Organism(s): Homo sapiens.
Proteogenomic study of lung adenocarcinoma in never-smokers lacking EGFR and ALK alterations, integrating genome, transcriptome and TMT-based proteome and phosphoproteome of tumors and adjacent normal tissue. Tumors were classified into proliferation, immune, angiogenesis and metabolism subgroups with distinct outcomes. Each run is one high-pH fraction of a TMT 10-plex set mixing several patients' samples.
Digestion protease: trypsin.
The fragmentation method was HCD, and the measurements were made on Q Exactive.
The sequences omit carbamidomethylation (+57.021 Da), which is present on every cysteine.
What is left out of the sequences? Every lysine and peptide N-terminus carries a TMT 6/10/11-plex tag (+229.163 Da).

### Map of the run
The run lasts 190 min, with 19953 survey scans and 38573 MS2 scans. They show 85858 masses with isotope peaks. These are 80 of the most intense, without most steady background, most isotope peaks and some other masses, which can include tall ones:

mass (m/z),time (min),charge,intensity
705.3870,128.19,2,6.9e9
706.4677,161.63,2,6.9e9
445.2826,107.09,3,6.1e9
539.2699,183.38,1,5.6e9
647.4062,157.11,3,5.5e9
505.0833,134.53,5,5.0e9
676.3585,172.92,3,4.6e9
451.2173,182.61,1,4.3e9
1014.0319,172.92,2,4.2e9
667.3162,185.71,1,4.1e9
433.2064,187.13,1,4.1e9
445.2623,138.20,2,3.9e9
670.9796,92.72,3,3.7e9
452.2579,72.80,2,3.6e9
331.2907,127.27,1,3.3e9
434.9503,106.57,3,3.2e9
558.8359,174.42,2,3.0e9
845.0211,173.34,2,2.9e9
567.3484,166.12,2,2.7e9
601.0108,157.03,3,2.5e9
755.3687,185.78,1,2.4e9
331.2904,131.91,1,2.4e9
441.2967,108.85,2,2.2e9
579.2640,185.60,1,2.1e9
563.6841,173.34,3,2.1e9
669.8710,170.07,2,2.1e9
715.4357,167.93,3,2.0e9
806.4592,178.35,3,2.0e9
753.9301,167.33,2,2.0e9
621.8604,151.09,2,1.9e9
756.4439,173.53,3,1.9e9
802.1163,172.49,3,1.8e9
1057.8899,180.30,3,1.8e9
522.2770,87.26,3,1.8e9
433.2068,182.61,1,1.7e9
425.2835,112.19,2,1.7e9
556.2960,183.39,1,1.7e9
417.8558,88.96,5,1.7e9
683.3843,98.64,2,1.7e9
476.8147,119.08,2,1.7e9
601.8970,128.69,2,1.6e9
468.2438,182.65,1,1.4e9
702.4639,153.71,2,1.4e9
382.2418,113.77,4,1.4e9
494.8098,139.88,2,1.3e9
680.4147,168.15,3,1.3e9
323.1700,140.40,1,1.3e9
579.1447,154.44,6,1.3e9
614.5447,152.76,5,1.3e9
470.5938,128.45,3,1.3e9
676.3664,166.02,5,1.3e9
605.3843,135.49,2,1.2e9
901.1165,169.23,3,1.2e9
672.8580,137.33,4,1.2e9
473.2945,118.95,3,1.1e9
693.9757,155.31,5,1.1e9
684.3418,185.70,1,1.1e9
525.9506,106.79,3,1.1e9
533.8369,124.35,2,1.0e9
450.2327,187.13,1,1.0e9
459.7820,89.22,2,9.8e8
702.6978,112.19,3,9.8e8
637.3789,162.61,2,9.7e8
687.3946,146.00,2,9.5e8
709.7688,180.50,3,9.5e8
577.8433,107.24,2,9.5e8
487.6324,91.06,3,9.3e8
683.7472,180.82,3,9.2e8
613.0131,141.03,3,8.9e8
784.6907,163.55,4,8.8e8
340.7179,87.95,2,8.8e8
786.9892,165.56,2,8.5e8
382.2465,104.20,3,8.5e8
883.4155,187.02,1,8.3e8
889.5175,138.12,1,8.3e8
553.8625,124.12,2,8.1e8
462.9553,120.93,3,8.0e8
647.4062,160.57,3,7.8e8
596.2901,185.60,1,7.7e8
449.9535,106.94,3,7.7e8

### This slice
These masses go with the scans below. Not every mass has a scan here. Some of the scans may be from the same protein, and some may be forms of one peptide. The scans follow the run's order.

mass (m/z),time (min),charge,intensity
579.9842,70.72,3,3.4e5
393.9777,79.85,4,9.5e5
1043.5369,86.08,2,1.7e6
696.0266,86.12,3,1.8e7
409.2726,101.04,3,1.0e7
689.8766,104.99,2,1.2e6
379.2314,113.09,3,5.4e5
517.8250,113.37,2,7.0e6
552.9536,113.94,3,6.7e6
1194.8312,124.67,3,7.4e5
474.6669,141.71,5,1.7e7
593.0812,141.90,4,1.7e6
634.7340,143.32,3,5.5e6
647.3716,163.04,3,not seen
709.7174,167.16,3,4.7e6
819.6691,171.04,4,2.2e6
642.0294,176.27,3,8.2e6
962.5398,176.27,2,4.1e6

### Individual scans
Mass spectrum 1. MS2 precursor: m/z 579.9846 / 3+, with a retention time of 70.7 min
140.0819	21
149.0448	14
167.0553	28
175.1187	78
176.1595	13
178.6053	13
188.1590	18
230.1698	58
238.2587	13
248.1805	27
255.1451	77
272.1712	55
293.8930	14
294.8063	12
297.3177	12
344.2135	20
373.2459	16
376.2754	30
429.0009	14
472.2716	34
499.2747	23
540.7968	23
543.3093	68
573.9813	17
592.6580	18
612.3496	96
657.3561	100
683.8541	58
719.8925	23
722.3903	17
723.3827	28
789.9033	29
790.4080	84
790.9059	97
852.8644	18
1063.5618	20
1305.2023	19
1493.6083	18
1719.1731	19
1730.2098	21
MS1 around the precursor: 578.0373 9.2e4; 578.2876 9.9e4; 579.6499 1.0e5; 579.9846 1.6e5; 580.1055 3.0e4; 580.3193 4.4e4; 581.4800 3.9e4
Explained peaks: {"657.3561": "b(4)", "612.3496": "y(6)", "175.1187": "y(1)", "255.1451": "y(2)-NH3", "543.3093": "b(3)", "230.1698": "cleaved tag", "683.8541": "b(11)++", "272.1712": "y(2)", "472.2716": "b(2)", "723.3827": "y(7)-NH3", "540.7968": "y(10)++", "499.2747": "b(7)++", "344.2135": "b(1)", "1063.5618": "y(10)-NH3", "573.9813": "prec-NH3+++", "722.3903": "y(7)-H2O"}
Sequence: NQANPSRQPGSVPR isolated at M+1
Est. probability: 99%
Other contenders: -
Protein: Disintegrin and metalloproteinase domain-containing protein 9 (ADAM9, Q13443)

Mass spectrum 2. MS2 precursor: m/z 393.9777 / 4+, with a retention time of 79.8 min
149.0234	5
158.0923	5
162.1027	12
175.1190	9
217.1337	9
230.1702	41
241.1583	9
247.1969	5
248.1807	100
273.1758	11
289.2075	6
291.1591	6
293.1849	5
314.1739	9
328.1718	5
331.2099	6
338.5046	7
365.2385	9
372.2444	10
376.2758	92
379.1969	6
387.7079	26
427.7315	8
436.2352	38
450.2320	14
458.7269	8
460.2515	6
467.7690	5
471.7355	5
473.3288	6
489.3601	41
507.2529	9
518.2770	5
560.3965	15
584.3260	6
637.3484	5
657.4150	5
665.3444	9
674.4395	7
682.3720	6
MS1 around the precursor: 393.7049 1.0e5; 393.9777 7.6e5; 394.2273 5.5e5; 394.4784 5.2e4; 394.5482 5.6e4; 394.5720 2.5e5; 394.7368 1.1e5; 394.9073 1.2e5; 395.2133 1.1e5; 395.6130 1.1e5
Explained peaks: {"376.2758": "y(1)", "489.3601": "y(2)", "230.1702": "cleaved tag", "560.3965": "y(3)", "450.2320": "b(6)++", "507.2529": "b(7)++", "674.4395": "y(4)", "657.4150": "y(4)-NH3"}
Sequence: PFSNSHNALK
Est. probability: 90%
Other contenders: -
Protein: Creatine kinase B-type (CKB, P12277)

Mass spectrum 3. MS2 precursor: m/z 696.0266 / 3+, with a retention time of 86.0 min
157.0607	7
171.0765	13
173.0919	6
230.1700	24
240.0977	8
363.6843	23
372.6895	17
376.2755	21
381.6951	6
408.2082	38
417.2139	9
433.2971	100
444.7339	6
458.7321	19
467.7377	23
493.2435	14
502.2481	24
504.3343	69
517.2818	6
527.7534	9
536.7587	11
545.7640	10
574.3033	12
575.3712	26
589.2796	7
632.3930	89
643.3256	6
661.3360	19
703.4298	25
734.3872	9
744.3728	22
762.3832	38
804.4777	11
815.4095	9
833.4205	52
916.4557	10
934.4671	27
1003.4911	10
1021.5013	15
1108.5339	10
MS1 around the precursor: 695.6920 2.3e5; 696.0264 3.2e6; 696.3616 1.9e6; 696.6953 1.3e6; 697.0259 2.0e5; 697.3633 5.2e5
Explained peaks: {"433.2971": "y(2)", "632.3930": "y(5)", "504.3343": "y(3)", "833.4205": "b(7)", "762.3832": "b(6)", "934.4671": "b(8)", "575.3712": "y(4)", "703.4298": "y(6)", "230.1700": "cleaved tag", "744.3728": "b(6)-H2O", "376.2755": "y(1)", "661.3360": "b(5)", "1021.5013": "b(9)", "574.3033": "b(4)", "804.4777": "y(7)", "916.4557": "b(8)-H2O", "1003.4911": "b(9)-H2O", "1108.5339": "b(10)", "815.4095": "b(7)-H2O", "734.3872": "a(6)", "517.2818": "b(3)", "173.0919": "internal TA", "643.3256": "b(5)-H2O"}
Sequence: EGTGSTATSSSSTAGAAGK
Est. probability: 99%
Other contenders: -
Protein: Eukaryotic translation initiation factor 3 subunit H (EIF3H, O15372)

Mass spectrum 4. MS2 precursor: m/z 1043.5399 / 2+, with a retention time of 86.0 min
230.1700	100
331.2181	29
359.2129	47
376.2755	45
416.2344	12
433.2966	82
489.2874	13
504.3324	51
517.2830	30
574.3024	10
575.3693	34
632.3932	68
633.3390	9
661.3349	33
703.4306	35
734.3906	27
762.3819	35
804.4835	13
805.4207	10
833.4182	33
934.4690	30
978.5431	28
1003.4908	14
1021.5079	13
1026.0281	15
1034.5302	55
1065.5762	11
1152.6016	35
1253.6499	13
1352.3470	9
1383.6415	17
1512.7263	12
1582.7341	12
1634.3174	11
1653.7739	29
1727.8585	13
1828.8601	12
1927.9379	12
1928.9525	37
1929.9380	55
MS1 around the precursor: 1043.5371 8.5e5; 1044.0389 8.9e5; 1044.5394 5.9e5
The same neutral mass as scan 3, at another charge and at about the same time. The peaks in common include scan 3's b(9), y(1), y(2), y(3), y(4), y(5), y(6) and y(7).
Explained peaks: {"230.1700": "cleaved tag", "433.2966": "y(2)", "632.3932": "y(5)", "1034.5302": "prec-H2O++", "504.3324": "y(3)", "359.2129": "b(1)", "376.2755": "y(1)", "703.4306": "y(6)", "762.3819": "b(6)", "1152.6016": "y(11)", "575.3693": "y(4)", "661.3349": "b(5)", "833.4182": "b(7)", "517.2830": "b(3)", "934.4690": "b(8)", "1653.7739": "b(17)", "331.2181": "a(1)", "978.5431": "y(9)", "734.3906": "a(6)", "1383.6415": "b(13)", "1003.4908": "b(9)-H2O", "1253.6499": "y(12)", "1727.8585": "y(18)", "1021.5079": "b(9)", "489.2874": "a(3)", "804.4835": "y(7)", "1582.7341": "b(16)", "416.2344": "b(2)", "1065.5762": "y(10)", "574.3024": "b(4)", "805.4207": "a(7)", "633.3390": "a(5)"}
Sequence: EGTGSTATSSSSTAGAAGK
Est. probability: 99%
Other contenders: -
Protein: Eukaryotic translation initiation factor 3 subunit H (EIF3H, O15372)

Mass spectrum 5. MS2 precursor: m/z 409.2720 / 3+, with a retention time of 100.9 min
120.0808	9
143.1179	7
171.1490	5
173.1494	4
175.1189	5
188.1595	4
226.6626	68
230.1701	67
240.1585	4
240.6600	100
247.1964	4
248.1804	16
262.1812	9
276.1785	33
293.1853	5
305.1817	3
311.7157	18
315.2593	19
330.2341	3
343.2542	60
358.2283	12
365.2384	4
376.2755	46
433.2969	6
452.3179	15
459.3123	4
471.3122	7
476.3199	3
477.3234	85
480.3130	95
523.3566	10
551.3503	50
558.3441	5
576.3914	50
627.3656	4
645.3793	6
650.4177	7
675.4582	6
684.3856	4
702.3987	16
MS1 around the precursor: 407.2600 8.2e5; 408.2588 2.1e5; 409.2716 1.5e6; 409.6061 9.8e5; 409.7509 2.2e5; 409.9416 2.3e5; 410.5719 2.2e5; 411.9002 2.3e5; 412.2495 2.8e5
Explained peaks: {"240.6600": "b(2)++", "480.3130": "b(2)", "477.3234": "y(2)", "230.1701": "cleaved tag", "343.2542": "b(1)", "551.3503": "b(3)", "576.3914": "y(3)", "376.2755": "y(1)", "276.1785": "b(3)++", "315.2593": "a(1)", "452.3179": "a(2)", "523.3566": "a(3)", "650.4177": "b(4)", "675.4582": "y(4)", "459.3123": "y(2)-H2O", "365.2384": "y(5)-NH3++"}
Sequence: LHAVVTK
Est. probability: 99%
Other contenders: -
Protein: Tyrosine-protein kinase HCK (HCK, P08631)

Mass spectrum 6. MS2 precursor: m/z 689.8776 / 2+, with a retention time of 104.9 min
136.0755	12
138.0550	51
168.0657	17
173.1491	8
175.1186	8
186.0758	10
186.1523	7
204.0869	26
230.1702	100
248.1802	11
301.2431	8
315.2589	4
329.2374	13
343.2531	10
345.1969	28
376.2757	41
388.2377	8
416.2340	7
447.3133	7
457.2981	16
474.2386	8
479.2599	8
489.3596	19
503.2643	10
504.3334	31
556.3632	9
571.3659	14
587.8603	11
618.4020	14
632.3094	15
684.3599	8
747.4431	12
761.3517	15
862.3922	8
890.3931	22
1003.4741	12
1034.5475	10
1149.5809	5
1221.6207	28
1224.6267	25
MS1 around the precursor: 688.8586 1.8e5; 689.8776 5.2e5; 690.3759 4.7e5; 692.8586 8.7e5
Explained peaks: {"230.1702": "cleaved tag", "376.2757": "y(1)", "345.1969": "b(1)", "890.3931": "b(6)", "489.3596": "y(2)", "761.3517": "b(5)", "632.3094": "b(4)", "618.4020": "y(3)", "747.4431": "y(4)", "1003.4741": "b(7)", "1034.5475": "y(7)", "503.2643": "b(3)", "388.2377": "a(2)", "416.2340": "b(2)"}
Sequence: DASEEELK
Est. probability: 99%
Other contenders: -
Protein: DnaJ homolog subfamily C member 21 (DNAJC21, Q5F1R6)

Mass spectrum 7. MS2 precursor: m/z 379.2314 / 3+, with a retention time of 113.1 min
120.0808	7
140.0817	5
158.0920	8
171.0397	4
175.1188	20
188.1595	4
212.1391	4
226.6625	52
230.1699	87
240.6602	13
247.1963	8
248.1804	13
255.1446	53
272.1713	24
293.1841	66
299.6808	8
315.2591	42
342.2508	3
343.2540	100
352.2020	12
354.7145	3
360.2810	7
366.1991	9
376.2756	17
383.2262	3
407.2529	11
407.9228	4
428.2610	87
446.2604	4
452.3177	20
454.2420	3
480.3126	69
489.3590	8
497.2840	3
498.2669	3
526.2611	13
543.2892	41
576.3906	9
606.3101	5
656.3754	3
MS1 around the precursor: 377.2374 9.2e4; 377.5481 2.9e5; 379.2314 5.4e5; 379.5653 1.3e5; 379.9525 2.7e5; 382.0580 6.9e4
Explained peaks: {"343.2540": "b(1)", "428.2610": "y(4)", "230.1699": "cleaved tag", "480.3126": "b(2)", "255.1446": "y(2)-NH3", "315.2591": "a(1)", "543.2892": "y(5)", "272.1713": "y(2)", "175.1188": "y(1)", "452.3177": "a(2)", "240.6602": "b(2)++", "526.2611": "y(5)-NH3", "158.0920": "y(1)-NH3", "656.3754": "y(6)", "383.2262": "b(5)++", "354.7145": "b(4)++"}
Sequence: LHLN(+0.98)GVPR
Est. probability: 99%
Other contenders: -
Protein: Calpain-7 (CAPN7, Q9Y6W3)

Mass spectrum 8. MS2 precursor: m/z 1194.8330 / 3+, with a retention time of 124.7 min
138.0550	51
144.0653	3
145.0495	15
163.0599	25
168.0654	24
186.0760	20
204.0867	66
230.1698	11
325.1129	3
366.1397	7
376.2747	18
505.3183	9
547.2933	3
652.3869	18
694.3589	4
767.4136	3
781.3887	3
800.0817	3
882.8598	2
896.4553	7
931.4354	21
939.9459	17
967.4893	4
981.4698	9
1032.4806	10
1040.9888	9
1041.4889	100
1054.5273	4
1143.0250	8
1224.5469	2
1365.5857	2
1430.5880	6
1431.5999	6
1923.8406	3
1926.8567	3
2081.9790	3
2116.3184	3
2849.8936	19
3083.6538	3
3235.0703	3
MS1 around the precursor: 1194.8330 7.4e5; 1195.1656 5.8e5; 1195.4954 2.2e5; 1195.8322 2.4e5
Explained peaks: {"1041.4889": "Y1++", "204.0867": "HexNAc oxonium", "138.0550": "HexNAc fragment oxonium", "168.0654": "HexNAc-2H2O oxonium", "186.0760": "HexNAc-H2O oxonium", "652.3869": "y(3)", "376.2747": "y(1)", "939.9459": "Y0++", "230.1698": "cleaved tag", "505.3183": "y(2)", "1143.0250": "Y2++", "366.1397": "HexHexNAc oxonium", "896.4553": "y(5)", "1054.5273": "y(7)", "967.4893": "y(6)", "767.4136": "y(4)", "2081.9790": "Y1", "144.0653": "HexNAc fragment oxonium"}
Sequence: N(+1702.58)FSSCSAEDFEK isolated at M+1
Est. probability: 90%
Other contenders: -
Protein: Disintegrin and metalloproteinase domain-containing protein 9 (ADAM9, Q13443)

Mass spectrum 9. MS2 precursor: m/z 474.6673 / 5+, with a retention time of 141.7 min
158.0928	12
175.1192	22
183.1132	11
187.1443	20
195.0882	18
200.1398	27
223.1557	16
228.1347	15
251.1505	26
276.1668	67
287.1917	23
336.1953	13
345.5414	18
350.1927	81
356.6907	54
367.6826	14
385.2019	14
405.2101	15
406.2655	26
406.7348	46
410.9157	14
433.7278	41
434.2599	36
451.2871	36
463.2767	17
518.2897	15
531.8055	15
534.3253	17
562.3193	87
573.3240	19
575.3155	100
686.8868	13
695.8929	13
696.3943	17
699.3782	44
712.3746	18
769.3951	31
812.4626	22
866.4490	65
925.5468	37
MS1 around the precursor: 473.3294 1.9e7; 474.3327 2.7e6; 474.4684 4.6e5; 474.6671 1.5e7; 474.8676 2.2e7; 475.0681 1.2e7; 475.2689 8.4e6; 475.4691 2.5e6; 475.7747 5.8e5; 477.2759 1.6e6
Explained peaks: {"575.3155": "y(5)", "562.3193": "b(3)", "350.1927": "b(4)++", "276.1668": "y(2)", "866.4490": "y(8)", "356.6907": "y(6)++", "406.7348": "b(5)++", "699.3782": "b(4)", "433.7278": "y(8)++", "925.5468": "b(6)", "434.2599": "b(2)", "769.3951": "y(7)", "200.1398": "internal LN-CO", "251.1505": "internal HL", "406.2655": "a(2)", "287.1917": "b(1)", "812.4626": "b(5)", "175.1192": "y(1)", "573.3240": "b(8)-H2O++", "195.0882": "internal GH", "712.3746": "y(6)", "463.2767": "b(6)++", "696.3943": "b(10)++ isotope", "534.3253": "a(3)", "223.1557": "internal HL-CO", "405.2101": "y(3)", "228.1347": "internal LN", "531.8055": "b(7)++", "518.2897": "y(4)", "385.2019": "y(7)++", "695.8929": "b(10)++", "686.8868": "b(10)-H2O++", "158.0928": "y(1)-NH3"}
Sequence: GFQHLLHTLNLPGHGLETR
Est. probability: 99%
Other contenders: -
Protein: Kallistatin (SERPINA4, P29622)

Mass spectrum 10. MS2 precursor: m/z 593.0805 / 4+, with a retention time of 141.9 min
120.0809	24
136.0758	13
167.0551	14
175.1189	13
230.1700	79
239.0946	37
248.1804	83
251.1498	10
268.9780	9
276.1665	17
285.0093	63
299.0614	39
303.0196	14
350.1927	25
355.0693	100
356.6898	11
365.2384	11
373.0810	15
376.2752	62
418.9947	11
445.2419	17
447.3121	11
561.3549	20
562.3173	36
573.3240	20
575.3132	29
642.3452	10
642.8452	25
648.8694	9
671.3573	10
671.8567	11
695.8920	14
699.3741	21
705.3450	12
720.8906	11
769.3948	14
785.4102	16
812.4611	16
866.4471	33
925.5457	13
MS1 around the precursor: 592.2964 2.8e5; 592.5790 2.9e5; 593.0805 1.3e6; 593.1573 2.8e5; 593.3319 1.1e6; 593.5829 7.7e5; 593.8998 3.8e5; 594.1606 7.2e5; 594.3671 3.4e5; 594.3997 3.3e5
Same neutral mass as scan 9, at another charge and at about the same time. Shared peaks include scan 9's b(6), b(10)++, y(1), y(2), y(5), y(6)++, y(7) and y(8).
Explained peaks: {"230.1700": "cleaved tag", "562.3173": "b(3)", "866.4471": "y(8)", "575.3132": "y(5)", "350.1927": "b(4)++", "120.0809": "imm(F)", "699.3741": "b(4)", "573.3240": "b(8)-H2O++", "276.1665": "y(2)", "812.4611": "b(5)", "695.8920": "b(10)++", "769.3948": "y(7)", "175.1189": "y(1)", "925.5457": "b(6)", "356.6898": "y(6)++"}
Sequence: GFQHLLHTLNLPGHGLETR
Est. probability: 99%
Other contenders: -
Protein: Kallistatin (SERPINA4, P29622)

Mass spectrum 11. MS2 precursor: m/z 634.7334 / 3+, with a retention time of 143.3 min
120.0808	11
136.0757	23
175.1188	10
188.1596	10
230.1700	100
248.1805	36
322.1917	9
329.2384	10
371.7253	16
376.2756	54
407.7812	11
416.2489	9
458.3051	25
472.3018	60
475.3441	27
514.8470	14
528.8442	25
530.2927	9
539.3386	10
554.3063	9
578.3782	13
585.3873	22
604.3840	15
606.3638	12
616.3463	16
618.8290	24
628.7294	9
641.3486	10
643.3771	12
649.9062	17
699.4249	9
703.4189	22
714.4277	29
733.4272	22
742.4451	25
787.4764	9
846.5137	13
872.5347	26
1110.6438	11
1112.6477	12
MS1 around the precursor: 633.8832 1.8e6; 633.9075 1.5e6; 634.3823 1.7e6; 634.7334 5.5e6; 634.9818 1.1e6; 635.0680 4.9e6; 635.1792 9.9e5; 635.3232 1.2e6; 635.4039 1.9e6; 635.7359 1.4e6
Explained peaks: {"230.1700": "cleaved tag", "472.3018": "b(4)++", "376.2756": "y(1)", "714.4277": "b(8)++", "475.3441": "y(2)", "528.8442": "b(5)++", "585.3873": "b(6)++", "733.4272": "y(4)", "649.9062": "b(7)++", "604.3840": "y(3)", "846.5137": "y(5)", "407.7812": "b(3)++", "329.2384": "b(1)", "787.4764": "y(9)++", "628.7294": "prec-H2O+++"}
Sequence: VKQELLEEVK
Est. probability: 99%
Other contenders: -
Protein: Vasodilator-stimulated phosphoprotein (VASP, P50552)
Apparently also in the isolation window: HYIVLLASAPTEK, 3+, precursor 634.05. Ions: b(2) 530.2927, y(3) 606.3638, b(3) 643.3771, y(4) 703.4189, b(4) 742.4451

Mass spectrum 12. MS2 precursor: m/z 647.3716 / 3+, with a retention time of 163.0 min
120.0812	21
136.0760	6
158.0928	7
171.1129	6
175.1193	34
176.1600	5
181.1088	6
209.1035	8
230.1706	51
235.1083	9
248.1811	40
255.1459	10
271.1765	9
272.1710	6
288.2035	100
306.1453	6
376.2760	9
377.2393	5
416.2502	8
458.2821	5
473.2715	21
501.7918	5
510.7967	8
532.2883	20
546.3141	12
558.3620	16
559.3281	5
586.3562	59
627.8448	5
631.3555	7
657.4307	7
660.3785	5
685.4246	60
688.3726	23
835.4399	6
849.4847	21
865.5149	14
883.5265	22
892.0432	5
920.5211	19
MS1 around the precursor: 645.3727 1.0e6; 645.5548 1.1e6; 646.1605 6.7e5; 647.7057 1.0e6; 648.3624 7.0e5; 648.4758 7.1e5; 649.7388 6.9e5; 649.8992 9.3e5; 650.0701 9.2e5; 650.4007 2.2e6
Explained peaks: {"288.2035": "y(2)", "685.4246": "b(4)", "586.3562": "b(3)", "230.1706": "cleaved tag", "175.1193": "y(1)", "883.5265": "b(6)", "473.2715": "b(2)", "849.4847": "y(7)", "920.5211": "y(8)", "558.3620": "a(3)", "865.5149": "b(6)-H2O", "546.3141": "b(8)++", "235.1083": "internal AY", "271.1765": "y(2)-NH3", "416.2502": "b(1)", "510.7967": "b(7)++", "209.1035": "internal HA", "657.4307": "a(4)", "158.0928": "y(1)-NH3", "136.0760": "imm(Y)", "306.1453": "internal AYA", "171.1129": "internal GL", "181.1088": "internal HA-CO", "627.8448": "b(9)++", "501.7918": "b(7)-H2O++"}
Sequence: WGLVPTHAYAVLDIR
Est. probability: 99%
Other contenders: -
Protein: Calpain-7 (CAPN7, Q9Y6W3)

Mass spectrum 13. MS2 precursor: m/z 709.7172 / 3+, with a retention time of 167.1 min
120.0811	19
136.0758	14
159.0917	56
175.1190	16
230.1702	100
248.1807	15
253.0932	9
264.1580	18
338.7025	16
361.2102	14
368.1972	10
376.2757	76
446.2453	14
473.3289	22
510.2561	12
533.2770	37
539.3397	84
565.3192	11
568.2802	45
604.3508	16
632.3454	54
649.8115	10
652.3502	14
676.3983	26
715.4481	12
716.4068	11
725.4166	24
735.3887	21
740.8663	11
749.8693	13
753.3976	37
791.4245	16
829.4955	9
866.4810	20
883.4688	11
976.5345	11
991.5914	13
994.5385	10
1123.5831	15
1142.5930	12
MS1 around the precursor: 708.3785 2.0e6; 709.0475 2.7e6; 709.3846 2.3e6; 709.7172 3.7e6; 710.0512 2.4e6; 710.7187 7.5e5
Explained peaks: {"230.1702": "cleaved tag", "539.3397": "y(2)", "376.2757": "y(1)", "753.3976": "b(5)", "676.3983": "y(3)", "735.3887": "b(5)-H2O", "866.4810": "b(6)", "120.0811": "imm(F)", "791.4245": "y(4)", "338.7025": "y(3)++", "1123.5831": "b(8)", "652.3502": "b(4)", "136.0758": "imm(Y)", "565.3192": "b(3)", "976.5345": "b(7)-H2O", "994.5385": "b(7)", "253.0932": "internal DH"}
Sequence: STFSTLQELVDHYK isolated at M+1
Est. probability: 90%
Other contenders: -
Protein: Tyrosine-protein kinase HCK (HCK, P08631)

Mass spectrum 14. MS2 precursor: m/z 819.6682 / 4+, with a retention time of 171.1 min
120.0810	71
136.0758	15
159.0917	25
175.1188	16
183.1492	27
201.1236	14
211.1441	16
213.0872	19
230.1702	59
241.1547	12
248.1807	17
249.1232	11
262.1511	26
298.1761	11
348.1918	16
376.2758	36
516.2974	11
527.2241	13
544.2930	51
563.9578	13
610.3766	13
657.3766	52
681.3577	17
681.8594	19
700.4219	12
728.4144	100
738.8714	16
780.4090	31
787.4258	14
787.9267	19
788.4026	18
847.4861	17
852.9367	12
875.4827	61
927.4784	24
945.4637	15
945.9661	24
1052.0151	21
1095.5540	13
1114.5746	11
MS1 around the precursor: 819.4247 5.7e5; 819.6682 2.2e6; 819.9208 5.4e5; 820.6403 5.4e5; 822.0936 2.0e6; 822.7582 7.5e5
Explained peaks: {"728.4144": "b(5)", "120.0810": "imm(F)", "875.4827": "b(6)", "230.1702": "cleaved tag", "657.3766": "b(4)", "544.2930": "b(3)", "376.2758": "y(1)", "183.1492": "internal PL-CO", "159.0917": "imm(W)", "945.9661": "y(12)++", "681.8594": "y(8)++ isotope", "213.0872": "internal PD", "788.4026": "y(10)++", "847.4861": "a(6)", "681.3577": "y(8)++", "738.8714": "y(9)++", "211.1441": "internal PL", "136.0758": "imm(Y)", "201.1236": "internal LS", "700.4219": "a(5)", "298.1761": "internal PLS", "516.2974": "a(3)"}
Sequence: GQELAFPLSPDWQ(+0.98)VDYESYTWRK isolated at M+1
Est. probability: 85%
Other contenders: other (15%)
Protein: Elongation factor 1-gamma (EEF1G, P26641)

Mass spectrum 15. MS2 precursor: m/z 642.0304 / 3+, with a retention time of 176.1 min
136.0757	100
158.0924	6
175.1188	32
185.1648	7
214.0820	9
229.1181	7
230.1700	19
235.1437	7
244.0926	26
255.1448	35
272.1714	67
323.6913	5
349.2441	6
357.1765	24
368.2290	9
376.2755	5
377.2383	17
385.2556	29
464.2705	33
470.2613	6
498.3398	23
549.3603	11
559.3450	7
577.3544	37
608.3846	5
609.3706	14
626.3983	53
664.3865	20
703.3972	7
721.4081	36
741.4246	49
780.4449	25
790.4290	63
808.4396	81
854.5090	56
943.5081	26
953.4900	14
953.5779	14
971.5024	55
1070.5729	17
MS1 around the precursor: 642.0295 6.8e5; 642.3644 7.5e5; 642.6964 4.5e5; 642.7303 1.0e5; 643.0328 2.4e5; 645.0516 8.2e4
Explained peaks: {"136.0757": "imm(Y)", "808.4396": "b(6)", "272.1714": "y(2)", "790.4290": "b(6)-H2O", "854.5090": "y(7)", "971.5024": "b(7)", "626.3983": "y(5)", "741.4246": "y(6)", "577.3544": "b(3)", "721.4081": "b(5)", "255.1448": "y(2)-NH3", "464.2705": "b(2)", "175.1188": "y(1)", "385.2556": "y(3)", "244.0926": "internal DQ", "943.5081": "a(7)", "780.4449": "a(6)", "357.1765": "internal LDQ", "498.3398": "y(4)", "664.3865": "b(4)", "230.1700": "cleaved tag", "1070.5729": "b(8)", "377.2383": "b(1)", "953.5779": "y(8)", "609.3706": "y(5)-NH3", "953.4900": "b(7)-H2O", "549.3603": "a(3)", "368.2290": "y(3)-NH3", "703.3972": "b(5)-H2O", "559.3450": "b(3)-H2O", "229.1181": "internal LD", "470.2613": "internal LDQI", "158.0924": "y(1)-NH3", "349.2441": "a(1)"}
Sequence: FSISGSYVLDQILPR
Est. probability: 99%
Other contenders: -
Protein: Kallistatin (SERPINA4, P29622)

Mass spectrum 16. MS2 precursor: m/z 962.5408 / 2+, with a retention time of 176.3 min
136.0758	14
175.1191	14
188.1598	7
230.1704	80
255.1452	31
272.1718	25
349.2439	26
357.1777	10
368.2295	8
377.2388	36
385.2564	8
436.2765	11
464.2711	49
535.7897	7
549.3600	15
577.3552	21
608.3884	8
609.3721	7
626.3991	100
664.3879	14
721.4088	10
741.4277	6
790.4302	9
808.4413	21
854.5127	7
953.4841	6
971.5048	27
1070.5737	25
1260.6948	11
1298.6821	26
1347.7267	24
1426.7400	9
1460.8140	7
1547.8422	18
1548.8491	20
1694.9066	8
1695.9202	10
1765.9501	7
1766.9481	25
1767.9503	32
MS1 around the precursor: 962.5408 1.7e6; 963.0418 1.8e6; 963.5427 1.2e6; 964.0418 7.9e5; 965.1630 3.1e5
The same neutral mass as scan 15, in a different charge state and at about the same time. Shared peaks include that scan's b(7), b(8), y(1), y(2), y(3), y(5), y(6) and y(7).
Explained peaks: {"626.3991": "y(5)", "230.1704": "cleaved tag", "464.2711": "b(2)", "377.2388": "b(1)", "255.1452": "y(2)-NH3", "971.5048": "b(7)", "1298.6821": "b(10)", "349.2439": "a(1)", "272.1718": "y(2)", "1070.5737": "b(8)", "1347.7267": "y(12)", "577.3552": "b(3)", "808.4413": "b(6)", "1548.8491": "y(14) isotope", "1547.8422": "y(14)", "549.3600": "a(3)", "136.0758": "imm(Y)", "175.1191": "y(1)", "664.3879": "b(4)", "436.2765": "a(2)", "1260.6948": "y(11)", "721.4088": "b(5)", "357.1777": "internal LDQ", "790.4302": "b(6)-H2O", "1426.7400": "b(11)", "368.2295": "y(3)-NH3", "385.2564": "y(3)", "1460.8140": "y(13)", "854.5127": "y(7)", "609.3721": "y(5)-NH3", "741.4277": "y(6)"}
Sequence: FSISGSYVLDQILPR
Est. probability: 99%
Other contenders: -
Protein: Kallistatin (SERPINA4, P29622)

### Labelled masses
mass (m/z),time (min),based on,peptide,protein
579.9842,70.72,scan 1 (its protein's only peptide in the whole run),NQANPSRQPGSVPR isolated at M+1,ADAM9 (rests on one peptide)
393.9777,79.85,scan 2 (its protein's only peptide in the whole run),PFSNSHNALK,CKB (rests on one peptide)
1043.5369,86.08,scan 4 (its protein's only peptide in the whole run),EGTGSTATSSSSTAGAAGK,EIF3H (rests on one peptide)
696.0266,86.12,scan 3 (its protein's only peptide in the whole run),EGTGSTATSSSSTAGAAGK,EIF3H (rests on one peptide)
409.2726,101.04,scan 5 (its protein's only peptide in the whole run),LHAVVTK,HCK (rests on one peptide)
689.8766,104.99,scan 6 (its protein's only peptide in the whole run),DASEEELK,DNAJC21 (rests on one peptide)
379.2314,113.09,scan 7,LHLN(+0.98)GVPR,CAPN7
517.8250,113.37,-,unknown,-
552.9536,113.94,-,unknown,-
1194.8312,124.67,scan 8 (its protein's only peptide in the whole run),N(+1702.58)FSSCSAEDFEK isolated at M+1,ADAM9 (rests on one peptide)
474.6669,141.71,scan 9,GFQHLLHTLNLPGHGLETR,SERPINA4
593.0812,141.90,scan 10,GFQHLLHTLNLPGHGLETR,SERPINA4
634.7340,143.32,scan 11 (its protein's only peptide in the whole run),VKQELLEEVK,VASP (rests on one peptide)
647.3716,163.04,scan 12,WGLVPTHAYAVLDIR,CAPN7
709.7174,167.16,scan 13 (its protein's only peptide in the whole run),STFSTLQELVDHYK isolated at M+1,HCK (rests on one peptide)
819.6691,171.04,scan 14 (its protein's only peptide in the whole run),GQELAFPLSPDWQ(+0.98)VDYESYTWRK isolated at M+1,EEF1G (rests on one peptide)
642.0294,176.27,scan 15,FSISGSYVLDQILPR,SERPINA4
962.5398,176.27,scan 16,FSISGSYVLDQILPR,SERPINA4

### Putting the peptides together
- Scans 1 and 8: 2 peptides of Disintegrin and metalloproteinase domain-containing protein 9 (ADAM9, Q13443). These scans cover residues 381-392 and 742-755 of its 819 residues.
- Scans 5 and 13: 2 peptides of Tyrosine-protein kinase HCK (HCK, P08631). These scans cover residues 214-227 and 320-326 of its 526 residues.
- Scans 7 and 12: 2 peptides of Calpain-7 (CAPN7, Q9Y6W3). These scans cover residues 336-343 and 452-466 of its 813 residues.
- Scans 9, 10, 15 and 16: 2 peptides of Kallistatin (SERPINA4, P29622). These scans cover residues 120-138 and 321-335 of its 427 residues.